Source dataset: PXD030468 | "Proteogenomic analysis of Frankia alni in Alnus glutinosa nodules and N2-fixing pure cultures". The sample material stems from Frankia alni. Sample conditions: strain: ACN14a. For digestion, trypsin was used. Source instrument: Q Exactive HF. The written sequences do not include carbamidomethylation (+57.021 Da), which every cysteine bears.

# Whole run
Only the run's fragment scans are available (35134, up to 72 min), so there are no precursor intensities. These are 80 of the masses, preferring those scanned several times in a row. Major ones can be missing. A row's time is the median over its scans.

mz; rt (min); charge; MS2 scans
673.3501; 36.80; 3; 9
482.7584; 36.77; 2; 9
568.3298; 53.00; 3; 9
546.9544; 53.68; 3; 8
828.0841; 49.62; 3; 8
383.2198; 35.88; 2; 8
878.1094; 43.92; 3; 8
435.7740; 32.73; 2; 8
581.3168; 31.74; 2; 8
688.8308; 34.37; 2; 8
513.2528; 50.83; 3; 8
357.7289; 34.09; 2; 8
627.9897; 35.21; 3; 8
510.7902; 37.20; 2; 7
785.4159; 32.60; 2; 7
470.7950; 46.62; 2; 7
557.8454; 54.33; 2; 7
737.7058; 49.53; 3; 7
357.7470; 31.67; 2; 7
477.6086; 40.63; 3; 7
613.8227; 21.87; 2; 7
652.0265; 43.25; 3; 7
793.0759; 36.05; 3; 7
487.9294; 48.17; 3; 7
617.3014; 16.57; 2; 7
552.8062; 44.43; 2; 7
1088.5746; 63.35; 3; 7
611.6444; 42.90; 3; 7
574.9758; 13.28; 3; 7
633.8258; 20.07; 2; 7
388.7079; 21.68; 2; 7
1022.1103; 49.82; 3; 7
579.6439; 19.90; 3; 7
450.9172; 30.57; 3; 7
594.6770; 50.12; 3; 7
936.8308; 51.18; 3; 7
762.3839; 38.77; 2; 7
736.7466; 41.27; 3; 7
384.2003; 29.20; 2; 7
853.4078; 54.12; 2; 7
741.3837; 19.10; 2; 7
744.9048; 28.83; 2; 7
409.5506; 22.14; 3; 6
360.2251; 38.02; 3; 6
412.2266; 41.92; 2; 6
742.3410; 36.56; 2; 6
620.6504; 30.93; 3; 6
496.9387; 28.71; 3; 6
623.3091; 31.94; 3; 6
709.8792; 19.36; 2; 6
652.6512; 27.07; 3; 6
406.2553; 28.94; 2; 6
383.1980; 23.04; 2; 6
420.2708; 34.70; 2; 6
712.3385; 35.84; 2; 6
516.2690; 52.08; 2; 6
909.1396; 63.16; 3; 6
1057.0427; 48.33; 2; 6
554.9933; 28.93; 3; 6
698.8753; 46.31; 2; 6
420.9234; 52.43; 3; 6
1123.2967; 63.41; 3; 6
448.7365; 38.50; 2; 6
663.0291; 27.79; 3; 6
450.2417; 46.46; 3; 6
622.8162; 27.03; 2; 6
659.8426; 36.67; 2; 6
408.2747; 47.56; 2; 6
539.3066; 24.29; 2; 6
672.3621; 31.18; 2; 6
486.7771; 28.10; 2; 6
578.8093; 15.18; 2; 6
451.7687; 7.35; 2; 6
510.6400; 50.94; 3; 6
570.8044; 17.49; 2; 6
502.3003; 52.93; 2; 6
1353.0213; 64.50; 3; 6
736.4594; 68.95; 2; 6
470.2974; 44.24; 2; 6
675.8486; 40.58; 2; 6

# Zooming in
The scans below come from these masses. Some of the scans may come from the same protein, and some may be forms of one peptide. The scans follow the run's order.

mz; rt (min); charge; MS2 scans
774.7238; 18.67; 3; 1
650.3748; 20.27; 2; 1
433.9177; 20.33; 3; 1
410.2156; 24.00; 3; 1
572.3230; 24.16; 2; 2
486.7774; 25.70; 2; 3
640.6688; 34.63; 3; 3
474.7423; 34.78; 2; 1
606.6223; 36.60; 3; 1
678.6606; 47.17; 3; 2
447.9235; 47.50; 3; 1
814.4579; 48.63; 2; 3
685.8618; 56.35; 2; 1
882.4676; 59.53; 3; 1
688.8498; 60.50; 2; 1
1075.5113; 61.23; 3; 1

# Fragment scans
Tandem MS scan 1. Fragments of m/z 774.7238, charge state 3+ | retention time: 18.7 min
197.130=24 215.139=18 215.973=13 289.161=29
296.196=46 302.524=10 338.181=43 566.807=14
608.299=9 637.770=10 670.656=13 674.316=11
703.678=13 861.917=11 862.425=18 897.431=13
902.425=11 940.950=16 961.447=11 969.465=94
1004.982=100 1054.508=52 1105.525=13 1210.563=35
Fragment ions:
y3 +GGR 289.161
y7 674.316
y9 +EV 902.425
y17^2 861.917
y18^2 +A 897.431
y19^2 +S 940.950
y20^2 +G 969.465
y21^2 +A 1004.982
y22^2 +V 1054.508
b2 +LT 215.139
b2-H2O 197.130
b3-H2O 296.196
y17^2+i 862.425
Interpretation: LTVAGSASARPNGTHEVAAQDGGR, probability 90%
From: Enzyme putative FAD/NAD(P)-binding domain (FRAAL4528, Q0RH63)

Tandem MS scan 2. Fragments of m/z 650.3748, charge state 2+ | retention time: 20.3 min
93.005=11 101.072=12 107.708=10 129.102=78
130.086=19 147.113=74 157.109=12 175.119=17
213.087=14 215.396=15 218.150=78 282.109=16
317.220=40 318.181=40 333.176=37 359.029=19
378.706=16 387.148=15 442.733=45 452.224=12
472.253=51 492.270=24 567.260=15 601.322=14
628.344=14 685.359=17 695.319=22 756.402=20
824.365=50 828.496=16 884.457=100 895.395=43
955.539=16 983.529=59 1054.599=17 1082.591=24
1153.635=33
Fragment ions:
y1 +K 147.113
y2 +A 218.150
y3 +V 317.220
y9 828.496
b4 472.253
b6 +GV 628.344
b7 +G 685.359
b8 +A 756.402
b8^2 378.706
b9 +Q 884.457
b9^2 442.733
b10 +V 983.529
b10^2 492.270
b11 +V 1082.591
b12 +A 1153.635
y1-H2O 129.102
y1-NH3 130.086
a10 955.539
a11 1054.599
immonium Q 101.072
Interpretation: RVTDGVGAQVVAK, probability 99%
From: Cysteine synthase (cysK, Q0RKG4)

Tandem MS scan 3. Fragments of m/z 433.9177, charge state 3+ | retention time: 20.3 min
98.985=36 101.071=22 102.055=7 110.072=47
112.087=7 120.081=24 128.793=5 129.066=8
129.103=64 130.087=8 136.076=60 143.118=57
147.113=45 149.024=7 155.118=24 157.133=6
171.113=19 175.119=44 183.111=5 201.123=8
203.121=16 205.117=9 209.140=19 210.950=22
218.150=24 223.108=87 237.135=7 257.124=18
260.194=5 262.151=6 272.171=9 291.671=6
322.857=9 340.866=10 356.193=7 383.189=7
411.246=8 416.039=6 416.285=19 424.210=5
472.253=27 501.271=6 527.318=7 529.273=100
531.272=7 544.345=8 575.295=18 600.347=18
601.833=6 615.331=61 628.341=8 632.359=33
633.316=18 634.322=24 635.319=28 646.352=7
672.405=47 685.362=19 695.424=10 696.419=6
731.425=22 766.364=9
Same neutral mass as scan 2, in a different charge state and at about the same time. Recurring here: that scan's b4, b6, b7, y1 and y2.
Fragment ions:
y1 +K 147.113
y2 +A 218.150
y4 +VV 416.285
y5 +Q 544.345
y7 +GA 672.405
b4 472.253
b5 +G 529.273
b6 +V 628.341
b7 +G 685.362
y1-H2O 129.103
y1-NH3 130.087
y2-NH3 201.123
y5-NH3 527.318
b2-NH3^2 120.081
a6 600.347
int. GAQ 257.124
int. VGAQ 356.193
immonium Q 101.071
immonium R-NH3 112.087
Interpretation: RVTDGVGAQVVAK, probability 99%
From: Cysteine synthase (cysK, Q0RKG4)

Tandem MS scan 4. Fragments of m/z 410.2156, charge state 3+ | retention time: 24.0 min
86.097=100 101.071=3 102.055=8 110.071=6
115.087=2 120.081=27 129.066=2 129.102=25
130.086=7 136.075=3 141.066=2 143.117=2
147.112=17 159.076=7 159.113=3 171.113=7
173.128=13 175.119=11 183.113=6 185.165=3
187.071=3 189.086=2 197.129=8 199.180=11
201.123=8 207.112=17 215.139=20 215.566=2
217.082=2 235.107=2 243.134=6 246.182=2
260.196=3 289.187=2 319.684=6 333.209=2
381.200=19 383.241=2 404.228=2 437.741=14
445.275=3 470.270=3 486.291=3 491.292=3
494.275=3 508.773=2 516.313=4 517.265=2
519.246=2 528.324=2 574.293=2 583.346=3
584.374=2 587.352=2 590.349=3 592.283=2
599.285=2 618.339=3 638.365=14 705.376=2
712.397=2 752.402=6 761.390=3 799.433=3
Fragment ions:
y1 +K 147.112
y2 +V 246.182
y3 +S 333.209
y4 +H 470.270
y6 +PA 638.365
y6^2 319.684
y7 +N 752.402
b2 +LE 243.134
y1-H2O 129.102
y1-NH3 130.086
a2 215.139
int. ES-CO 189.086
int. SF-CO 207.112
int. ES 217.082
int. SF 235.107
immonium L/I 86.097
immonium E 102.055
immonium H 110.071
immonium F 120.081
Interpretation: LESFNPAHSVK, probability 99%
From: Cysteine synthase (cysK, Q0RKG4)

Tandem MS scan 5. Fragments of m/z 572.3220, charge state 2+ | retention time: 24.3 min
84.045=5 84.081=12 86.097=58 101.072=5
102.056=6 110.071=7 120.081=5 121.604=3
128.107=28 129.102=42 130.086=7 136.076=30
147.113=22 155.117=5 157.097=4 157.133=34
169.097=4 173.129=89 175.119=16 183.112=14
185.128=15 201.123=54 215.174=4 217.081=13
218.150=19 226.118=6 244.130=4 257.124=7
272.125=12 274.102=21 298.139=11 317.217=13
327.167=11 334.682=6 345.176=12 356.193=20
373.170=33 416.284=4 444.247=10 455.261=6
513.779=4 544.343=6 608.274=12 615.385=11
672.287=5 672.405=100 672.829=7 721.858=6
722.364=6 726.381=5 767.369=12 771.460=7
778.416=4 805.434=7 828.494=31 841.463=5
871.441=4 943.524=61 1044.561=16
Compared with scan 3, the neutral mass is about 156.10 Da lighter. Recurring here: that scan's y1, y2, y4, y5 and y7. Shifted by that mass: scan 3's b5 to 373.170 (b4 here).
Fragment ions:
y1 +K 147.113
y2 +A 218.150
y3 +V 317.217
y4 +V 416.284
y5 +Q 544.343
y6 +A 615.385
y7 +G 672.405
y8 +V 771.460
y9 +G 828.494
y10 +D 943.524
y11 +T 1044.561
b2 +VT 201.123
b4 +DG 373.170
y1-H2O 129.102
y1-NH3 130.086
y11-H2O^2 513.779
b2-H2O 183.112
b3-H2O 298.139
a2 173.129
a4 345.176
int. GV 157.097
int. TD 217.081
int. GAQ 257.124
int. DGV 272.125
int. TDG 274.102
int. VGAQ 356.193
immonium Q-NH3 84.045
immonium K-NH3 84.081
immonium Q 101.072
Interpretation: VTDGVGAQVVAK, probability 99%
From: Cysteine synthase (cysK, Q0RKG4)

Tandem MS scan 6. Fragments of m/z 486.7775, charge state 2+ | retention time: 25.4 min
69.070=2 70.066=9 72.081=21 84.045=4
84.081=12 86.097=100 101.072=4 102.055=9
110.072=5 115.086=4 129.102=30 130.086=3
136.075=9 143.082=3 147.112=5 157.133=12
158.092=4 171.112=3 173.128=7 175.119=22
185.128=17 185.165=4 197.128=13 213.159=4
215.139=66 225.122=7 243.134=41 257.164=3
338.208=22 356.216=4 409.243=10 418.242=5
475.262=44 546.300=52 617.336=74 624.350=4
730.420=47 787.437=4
Fragment ions:
y1 +R 175.119
y4 +GSV 418.242
y5 +G 475.262
y6 +A 546.300
y7 +A 617.336
y8 +I 730.420
b2 +EI 243.134
b3 +I 356.216
y1-NH3 158.092
b2-H2O 225.122
b3-H2O 338.208
b4-H2O 409.243
a1 102.055
a2 215.139
int. AA-CO 115.086
int. AA 143.082
int. IA-CO 157.133
int. IA 185.128
immonium V 72.081
immonium E-H2O 84.045
immonium L/I 86.097
Interpretation: EIIAAGGSVR, probability 98%
From: Enzyme putative FAD/NAD(P)-binding domain (FRAAL4528, Q0RH63)

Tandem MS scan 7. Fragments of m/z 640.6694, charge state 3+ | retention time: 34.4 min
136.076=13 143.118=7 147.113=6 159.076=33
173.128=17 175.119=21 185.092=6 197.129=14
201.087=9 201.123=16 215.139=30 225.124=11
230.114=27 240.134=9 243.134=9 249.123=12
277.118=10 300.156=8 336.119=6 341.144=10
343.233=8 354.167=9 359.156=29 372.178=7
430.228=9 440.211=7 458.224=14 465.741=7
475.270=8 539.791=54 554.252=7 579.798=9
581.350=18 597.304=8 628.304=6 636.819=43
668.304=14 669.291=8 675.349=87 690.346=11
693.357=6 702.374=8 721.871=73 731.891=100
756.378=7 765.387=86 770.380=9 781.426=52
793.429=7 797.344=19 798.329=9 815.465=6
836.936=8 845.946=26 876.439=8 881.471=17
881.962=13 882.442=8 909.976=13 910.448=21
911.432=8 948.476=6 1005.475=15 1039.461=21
Fragment ions:
y1 +R 175.119
y5 581.350
y7 +PD 793.429
y8^2 +R 475.270
y9^2 +E 539.791
y10^2 +D 597.304
y12^2 +GV 675.349
y13^2 +I 731.891
y14^2 +V 781.426
y15^2 +E 845.946
y16^2 +A 881.471
y17^2 +G 909.976
b2 +TG 159.076
b3 +A 230.114
b4 +E 359.156
b5 +V 458.224
y15-H2O^2 836.936
b4-H2O 341.144
b5-H2O 440.211
a5 430.228
int. AE 201.087
int. AEV 300.156
Interpretation: TGAEVIGVDERPDGVHLR, probability 99%
From: Enzyme putative FAD/NAD(P)-binding domain (FRAAL4528, Q0RH63)
Likely co-fragmented peptide: EIELENSYER (2+), giving b2 243.134, b3 372.178, y5 668.304, y6 797.344, y8 1039.461

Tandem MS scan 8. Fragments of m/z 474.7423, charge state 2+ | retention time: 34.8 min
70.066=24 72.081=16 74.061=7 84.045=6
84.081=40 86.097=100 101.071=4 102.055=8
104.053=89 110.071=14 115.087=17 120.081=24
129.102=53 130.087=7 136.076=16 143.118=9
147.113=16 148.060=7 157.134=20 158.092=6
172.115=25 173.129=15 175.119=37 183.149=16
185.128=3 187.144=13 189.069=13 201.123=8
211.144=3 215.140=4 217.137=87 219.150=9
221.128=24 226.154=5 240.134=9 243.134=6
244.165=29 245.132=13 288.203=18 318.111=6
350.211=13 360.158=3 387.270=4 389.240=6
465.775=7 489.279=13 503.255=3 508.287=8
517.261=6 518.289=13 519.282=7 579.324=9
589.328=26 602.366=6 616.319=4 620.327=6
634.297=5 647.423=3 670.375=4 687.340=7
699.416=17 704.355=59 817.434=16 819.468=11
Fragment ions:
y1 +R 175.119
y2 +L 288.203
y4 +TE 518.289
y5 +A 589.328
y6 +D 704.355
y7 +L 817.434
b2 +ML 245.132
b3 +D 360.158
y1-NH3 158.092
a2 217.137
int. EL-CO 215.140
int. EL 243.134
immonium T 74.061
immonium E-H2O 84.045
immonium L/I 86.097
immonium E 102.055
immonium M 104.053
Interpretation: MLDATELR, probability 90%
From: Enzyme putative FAD/NAD(P)-binding domain (FRAAL4528, Q0RH63)

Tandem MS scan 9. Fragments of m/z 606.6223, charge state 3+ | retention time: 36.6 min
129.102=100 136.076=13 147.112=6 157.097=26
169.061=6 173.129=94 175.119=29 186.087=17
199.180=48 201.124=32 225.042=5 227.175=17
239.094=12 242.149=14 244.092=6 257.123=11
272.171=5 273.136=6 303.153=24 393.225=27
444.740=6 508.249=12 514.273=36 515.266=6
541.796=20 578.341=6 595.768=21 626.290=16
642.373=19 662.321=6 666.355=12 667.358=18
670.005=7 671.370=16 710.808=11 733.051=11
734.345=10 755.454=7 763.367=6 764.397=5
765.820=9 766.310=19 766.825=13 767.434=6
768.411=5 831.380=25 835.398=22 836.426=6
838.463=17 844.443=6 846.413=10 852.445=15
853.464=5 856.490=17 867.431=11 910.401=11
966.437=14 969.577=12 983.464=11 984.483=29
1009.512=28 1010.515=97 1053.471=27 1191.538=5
Fragment ions:
y1 +R 175.119
y3 +AF 393.225
y4 +D 508.249
y5^2 +P 303.153
y6 +E 734.345
y7 +T 835.398
y8 +M 966.437
y9 +S 1053.471
y10^2 +H 595.768
y12^2 +TE 710.808
y14^2 +LQ 831.380
b2 +GV 157.097
b9 983.464
a2 129.102
Interpretation: GVLQTEHSMTEPDAFR, probability 99%
From: Transcriptional regulatory protein PdtaR (FRAAL4619, Q0RGX5)

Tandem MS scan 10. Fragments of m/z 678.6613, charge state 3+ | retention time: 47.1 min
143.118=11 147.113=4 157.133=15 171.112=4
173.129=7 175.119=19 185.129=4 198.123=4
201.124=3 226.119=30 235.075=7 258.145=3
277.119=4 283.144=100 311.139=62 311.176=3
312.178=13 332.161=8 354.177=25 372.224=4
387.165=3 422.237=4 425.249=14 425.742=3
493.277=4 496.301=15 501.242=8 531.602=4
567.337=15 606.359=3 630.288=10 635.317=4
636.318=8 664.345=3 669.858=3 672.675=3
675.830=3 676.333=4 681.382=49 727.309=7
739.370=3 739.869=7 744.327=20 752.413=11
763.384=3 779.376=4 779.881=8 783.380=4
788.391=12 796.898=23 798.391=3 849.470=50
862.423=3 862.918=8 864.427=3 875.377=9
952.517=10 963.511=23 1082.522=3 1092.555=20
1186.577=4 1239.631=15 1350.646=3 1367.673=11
Fragment ions:
y1 +R 175.119
y2 +H 312.178
y4 +AI 496.301
y5 +A 567.337
y6 +N 681.382
y7 +A 752.413
y8 +P 849.470
y9 +N 963.511
y10 +E 1092.555
y11 +F 1239.631
y12 +Q 1367.673
y14^2 +PQ 796.898
y14^3 531.602
y15^2 +M 862.423
b2 +YF 311.139
y6-NH3 664.345
y12-NH3 1350.646
y12-NH3^2 675.830
y13-H2O^2 739.370
y13-NH3^2 739.869
y14-NH3^2 788.391
a2 283.144
int. AI-CO 157.133
int. AI 185.129
int. PQ-CO 198.123
int. PQ 226.119
int. FE 277.119
int. PQQ 354.177
int. PQQF 501.242
int. PQQFE 630.288
int. PQQFEN 744.327
y12-NH3^2+i 676.333
Interpretation: YFMPQQFENPANAAIHR, probability 99%
From: Cysteine synthase (cysK, Q0RKG4)

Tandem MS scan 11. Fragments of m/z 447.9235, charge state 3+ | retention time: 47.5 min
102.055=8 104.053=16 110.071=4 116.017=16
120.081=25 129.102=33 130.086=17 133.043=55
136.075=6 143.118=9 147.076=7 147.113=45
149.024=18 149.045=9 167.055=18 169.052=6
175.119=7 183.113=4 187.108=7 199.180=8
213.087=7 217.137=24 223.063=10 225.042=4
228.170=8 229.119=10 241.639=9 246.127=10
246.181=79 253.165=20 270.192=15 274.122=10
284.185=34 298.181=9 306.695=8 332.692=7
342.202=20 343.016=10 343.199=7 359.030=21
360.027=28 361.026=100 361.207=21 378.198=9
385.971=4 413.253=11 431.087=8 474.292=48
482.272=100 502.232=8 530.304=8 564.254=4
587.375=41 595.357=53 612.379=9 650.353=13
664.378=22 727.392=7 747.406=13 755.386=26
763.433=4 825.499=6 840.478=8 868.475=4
Fragment ions:
y1 +K 147.113
y2 +V 246.181
y3 +D 361.207
y4 +L 474.292
y5 +I 587.375
y6 +C 747.406
b2 +LR 270.192
b4 +PD 482.272
b4^2 241.639
b5 +L 595.357
b5^2 298.181
b6 +C 755.386
b6^2 378.198
b7 +I 868.475
y1-H2O 129.102
y1-NH3 130.086
y2-H2O 228.170
y3-H2O 343.199
b2-NH3 253.165
b3-H2O^2 175.119
a6 727.392
a7 840.478
int. PD 213.087
int. DL 229.119
int. LC-CO 246.127
int. LC 274.122
int. ILD 342.202
int. DLCI 502.232
immonium C(cam) 133.043
Interpretation: LRPDLCILDVK, probability 99%
From: Transcriptional regulatory protein PdtaR (FRAAL4619, Q0RGX5)

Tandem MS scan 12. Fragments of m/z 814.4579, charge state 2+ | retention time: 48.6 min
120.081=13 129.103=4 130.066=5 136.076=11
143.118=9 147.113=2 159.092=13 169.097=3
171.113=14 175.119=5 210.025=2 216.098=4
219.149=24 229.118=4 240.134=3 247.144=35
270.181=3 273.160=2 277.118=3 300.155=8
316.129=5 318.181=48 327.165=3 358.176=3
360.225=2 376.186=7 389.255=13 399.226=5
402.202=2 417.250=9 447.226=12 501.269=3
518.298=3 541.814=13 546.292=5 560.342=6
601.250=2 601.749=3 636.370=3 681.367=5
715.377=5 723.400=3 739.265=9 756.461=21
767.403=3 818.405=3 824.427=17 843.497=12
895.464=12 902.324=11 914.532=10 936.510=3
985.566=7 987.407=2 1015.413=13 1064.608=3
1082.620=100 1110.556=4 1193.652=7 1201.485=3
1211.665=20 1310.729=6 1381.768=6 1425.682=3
Fragment ions:
y1 +K 147.113
y4 +GGV 360.225
y6 +LS 560.342
y8 +PV 756.461
y9 +S 843.497
y10 +A 914.532
y11 +A 985.566
y12 +P 1082.620
y12^2 541.814
y13 +E 1211.665
y14 +V 1310.729
y15 +A 1381.768
b2 +FV 247.144
b3 +A 318.181
b4 +V 417.250
b5 +E 546.292
y1-H2O 129.103
y12-H2O 1064.608
y13-H2O 1193.652
b8-H2O 767.403
a2 219.149
a4 389.255
a5 518.298
int. VA-CO 143.118
int. PA 169.097
int. VA 171.113
int. VE 229.118
int. PAA 240.134
int. VAV 270.181
int. AVE 300.155
int. PAAS 327.165
int. VAVE 399.226
immonium F 120.081
Interpretation: FVAVEPAASPVLSGGVK, probability 99%
From: Cysteine synthase (cysK, Q0RKG4)

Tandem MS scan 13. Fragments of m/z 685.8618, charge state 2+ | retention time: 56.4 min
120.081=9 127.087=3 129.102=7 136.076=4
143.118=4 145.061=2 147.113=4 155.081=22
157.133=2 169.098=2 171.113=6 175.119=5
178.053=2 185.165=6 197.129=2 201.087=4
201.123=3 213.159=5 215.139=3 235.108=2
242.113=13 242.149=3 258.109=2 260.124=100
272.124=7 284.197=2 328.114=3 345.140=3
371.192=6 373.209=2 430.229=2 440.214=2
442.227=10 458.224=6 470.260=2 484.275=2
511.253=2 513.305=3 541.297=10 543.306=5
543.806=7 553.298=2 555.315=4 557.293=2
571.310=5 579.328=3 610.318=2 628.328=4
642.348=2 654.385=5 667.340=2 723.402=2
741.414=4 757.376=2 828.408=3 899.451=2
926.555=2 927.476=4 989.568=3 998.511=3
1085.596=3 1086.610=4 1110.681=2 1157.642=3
Fragment ions:
y3 +PGS 260.124
y4 +L 373.209
b2 +AV 171.113
b3 +A 242.149
b4 +E 371.192
b5 +A 442.227
b6 +V 541.297
b7 +L 654.385
b8 +S 741.414
b10 +GE 927.476
b11 +A 998.511
y2-H2O 145.061
y3-H2O 242.113
b8-H2O 723.402
a2 143.118
a6 513.305
int. PG-CO 127.087
int. PG 155.081
int. VL-CO 185.165
int. AE 201.087
int. LS 201.123
int. VL 213.159
int. GEA 258.109
int. AEA 272.124
int. AVL 284.197
int. SGEA 345.140
Interpretation: AVAEAVLSGEALPGS, probability 99%
From: Transcriptional regulatory protein PdtaR (FRAAL4619, Q0RGX5)

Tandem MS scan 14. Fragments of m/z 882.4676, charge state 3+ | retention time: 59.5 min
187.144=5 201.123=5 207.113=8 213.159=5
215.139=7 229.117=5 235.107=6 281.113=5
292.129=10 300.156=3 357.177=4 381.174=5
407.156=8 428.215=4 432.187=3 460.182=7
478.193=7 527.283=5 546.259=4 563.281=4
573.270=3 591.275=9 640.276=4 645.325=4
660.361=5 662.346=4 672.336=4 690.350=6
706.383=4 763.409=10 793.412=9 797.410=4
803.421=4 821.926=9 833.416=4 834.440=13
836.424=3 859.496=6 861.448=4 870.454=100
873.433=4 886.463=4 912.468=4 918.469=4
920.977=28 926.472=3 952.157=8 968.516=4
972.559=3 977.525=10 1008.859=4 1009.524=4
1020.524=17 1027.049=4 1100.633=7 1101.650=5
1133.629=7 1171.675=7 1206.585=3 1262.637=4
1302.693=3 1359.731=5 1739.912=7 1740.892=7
Fragment ions:
y6 660.361
y8 +AK 859.496
y9 +I 972.559
y11 +GA 1100.633
y12 +A 1171.675
y13 +M 1302.693
y14 +G 1359.731
y16^2 +PE 793.412
y17^2 +G 821.926
y18 +P 1739.912
y18^2 870.454
y19^2 +T 920.977
y20^2 +L 977.525
y21^2 +V 1027.049
b2 +AY 235.107
b3 +G 292.129
b5 +AD 478.193
b6 +L 591.275
b7 +V 690.350
b8 +L 803.421
y2-NH3 201.123
y18-H2O^2 861.448
y19-NH3^2 912.468
y20-H2O^2 968.516
b5-H2O 460.182
b6-H2O 573.270
b7-H2O 672.336
b9-H2O 886.463
a2 207.113
a6 563.281
a7 662.346
int. LT-CO 187.144
int. LV 213.159
int. LT 215.139
int. DL 229.117
int. ADL 300.156
int. GADL 357.177
int. PGPE 381.174
int. YGAD 407.156
Interpretation: AYGADLVLTPGPEGMAGAIAKAEELAK picked at isotope +2, probability 99%
From: Cysteine synthase (cysK, Q0RKG4)

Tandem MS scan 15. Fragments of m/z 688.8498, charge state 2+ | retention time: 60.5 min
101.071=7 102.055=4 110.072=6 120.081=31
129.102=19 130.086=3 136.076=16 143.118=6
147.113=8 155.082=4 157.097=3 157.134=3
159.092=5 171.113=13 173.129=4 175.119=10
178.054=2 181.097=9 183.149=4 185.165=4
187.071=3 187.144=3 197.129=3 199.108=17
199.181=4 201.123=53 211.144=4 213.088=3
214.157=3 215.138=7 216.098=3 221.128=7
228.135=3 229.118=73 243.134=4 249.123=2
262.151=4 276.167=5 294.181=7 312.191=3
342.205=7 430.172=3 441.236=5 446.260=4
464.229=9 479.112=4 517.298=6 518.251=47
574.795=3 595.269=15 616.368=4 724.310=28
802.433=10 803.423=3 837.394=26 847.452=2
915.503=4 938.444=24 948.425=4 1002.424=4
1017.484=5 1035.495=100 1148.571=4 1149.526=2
Fragment ions:
y1 +R 175.119
y2 +S 262.151
y4 +AM 464.229
y5 +M 595.269
y6 +E 724.310
y7 +I 837.394
y8 +T 938.444
y9 +P 1035.495
y9^2 518.251
y10 +L 1148.571
y10^2 574.795
b2 +DL 229.118
b3 +L 342.205
y9-H2O 1017.484
a2 201.123
int. PT-CO 171.113
int. PT-H2O 181.097
int. LP-CO 183.149
int. TI-CO 187.144
int. TI-H2O 197.129
int. PT 199.108
int. LP 211.144
int. TI 215.138
int. IE 243.134
int. LPT-H2O 294.181
int. LPT 312.191
int. PTIE 441.236
immonium E 102.055
Interpretation: DLLPTIEMAMSR, probability 99%
From: Transcriptional regulatory protein PdtaR (FRAAL4619, Q0RGX5)

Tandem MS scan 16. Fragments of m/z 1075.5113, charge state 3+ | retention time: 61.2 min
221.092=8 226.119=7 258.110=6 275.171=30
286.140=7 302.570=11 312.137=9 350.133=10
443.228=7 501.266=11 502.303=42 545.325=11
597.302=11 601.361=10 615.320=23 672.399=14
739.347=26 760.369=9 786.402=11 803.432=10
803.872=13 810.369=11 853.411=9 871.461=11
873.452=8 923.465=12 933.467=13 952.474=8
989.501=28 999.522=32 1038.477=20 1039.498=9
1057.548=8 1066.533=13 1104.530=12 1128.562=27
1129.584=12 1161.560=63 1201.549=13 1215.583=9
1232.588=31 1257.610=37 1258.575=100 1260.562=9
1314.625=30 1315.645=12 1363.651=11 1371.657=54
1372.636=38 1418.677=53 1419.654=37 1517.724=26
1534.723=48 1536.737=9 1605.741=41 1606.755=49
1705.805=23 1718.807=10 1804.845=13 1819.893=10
Fragment ions:
y3 +AGK 275.171
y5 +NL 502.303
y6 +V 601.361
y7 +A 672.399
y8 +M 803.432
y10 +GE 989.501
y11 +D 1104.530
y12 +G 1161.560
y13 +A 1232.588
y15 +GE 1418.677
y16 +V 1517.724
b7 871.461
b8 +Q 999.522
b9 +E 1128.562
b10 +E 1257.610
b11 +G 1314.625
b12^2 +Y 739.347
b13 +E 1606.755
b13^2 803.872
b14 +V 1705.805
b14^2 853.411
b15 +V 1804.845
y8-NH3 786.402
y13-NH3 1215.583
b22-H2O^2 1201.549
int. GY 221.092
int. VGE 286.140
int. EGY 350.133
Interpretation: LDLREMLQEEGYEVVGEAGDGEMAVNLAGK picked at isotope +2, probability 99%
From: Transcriptional regulatory protein PdtaR (FRAAL4619, Q0RGX5)

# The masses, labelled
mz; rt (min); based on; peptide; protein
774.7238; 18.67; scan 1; LTVAGSASARPNGTHEVAAQDGGR; Enzyme putative FAD/NAD(P)-binding domain (Q0RH63)
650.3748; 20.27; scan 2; RVTDGVGAQVVAK; cysK
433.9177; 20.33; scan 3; RVTDGVGAQVVAK; cysK
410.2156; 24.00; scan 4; LESFNPAHSVK; cysK
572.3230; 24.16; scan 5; VTDGVGAQVVAK; cysK
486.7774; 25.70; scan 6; EIIAAGGSVR; Enzyme putative FAD/NAD(P)-binding domain (Q0RH63)
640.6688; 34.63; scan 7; TGAEVIGVDERPDGVHLR; Enzyme putative FAD/NAD(P)-binding domain (Q0RH63)
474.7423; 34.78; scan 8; MLDATELR; Enzyme putative FAD/NAD(P)-binding domain (Q0RH63)
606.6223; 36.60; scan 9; GVLQTEHSMTEPDAFR; Transcriptional regulatory protein PdtaR (Q0RGX5)
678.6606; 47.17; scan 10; YFMPQQFENPANAAIHR; cysK
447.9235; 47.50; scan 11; LRPDLCILDVK; Transcriptional regulatory protein PdtaR (Q0RGX5)
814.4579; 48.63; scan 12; FVAVEPAASPVLSGGVK; cysK
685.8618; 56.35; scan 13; AVAEAVLSGEALPGS; Transcriptional regulatory protein PdtaR (Q0RGX5)
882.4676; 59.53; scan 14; AYGADLVLTPGPEGMAGAIAKAEELAK picked at isotope +2; cysK
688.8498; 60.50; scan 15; DLLPTIEMAMSR; Transcriptional regulatory protein PdtaR (Q0RGX5)
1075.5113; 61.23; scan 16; LDLREMLQEEGYEVVGEAGDGEMAVNLAGK picked at isotope +2; Transcriptional regulatory protein PdtaR (Q0RGX5)

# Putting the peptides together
- Scans 1, 6, 7 and 8: 4 peptides of Enzyme putative FAD/NAD(P)-binding domain (FRAAL4528, Q0RH63). These scans cover residues 89-96 and 128-179 of its 396 residues.
- Scans 2, 3, 4, 5, 10, 12 and 14: 6 peptides of Cysteine synthase (cysK, Q0RKG4). These scans cover residues 21-44, 108-134, 139-155 and 199-215 of its 310 residues.
- Scans 9, 11, 13, 15 and 16: 5 peptides of Transcriptional regulatory protein PdtaR (FRAAL4619, Q0RGX5). These scans cover residues 22-62, 115-126, 155-170 and 185-199 of its 199 residues.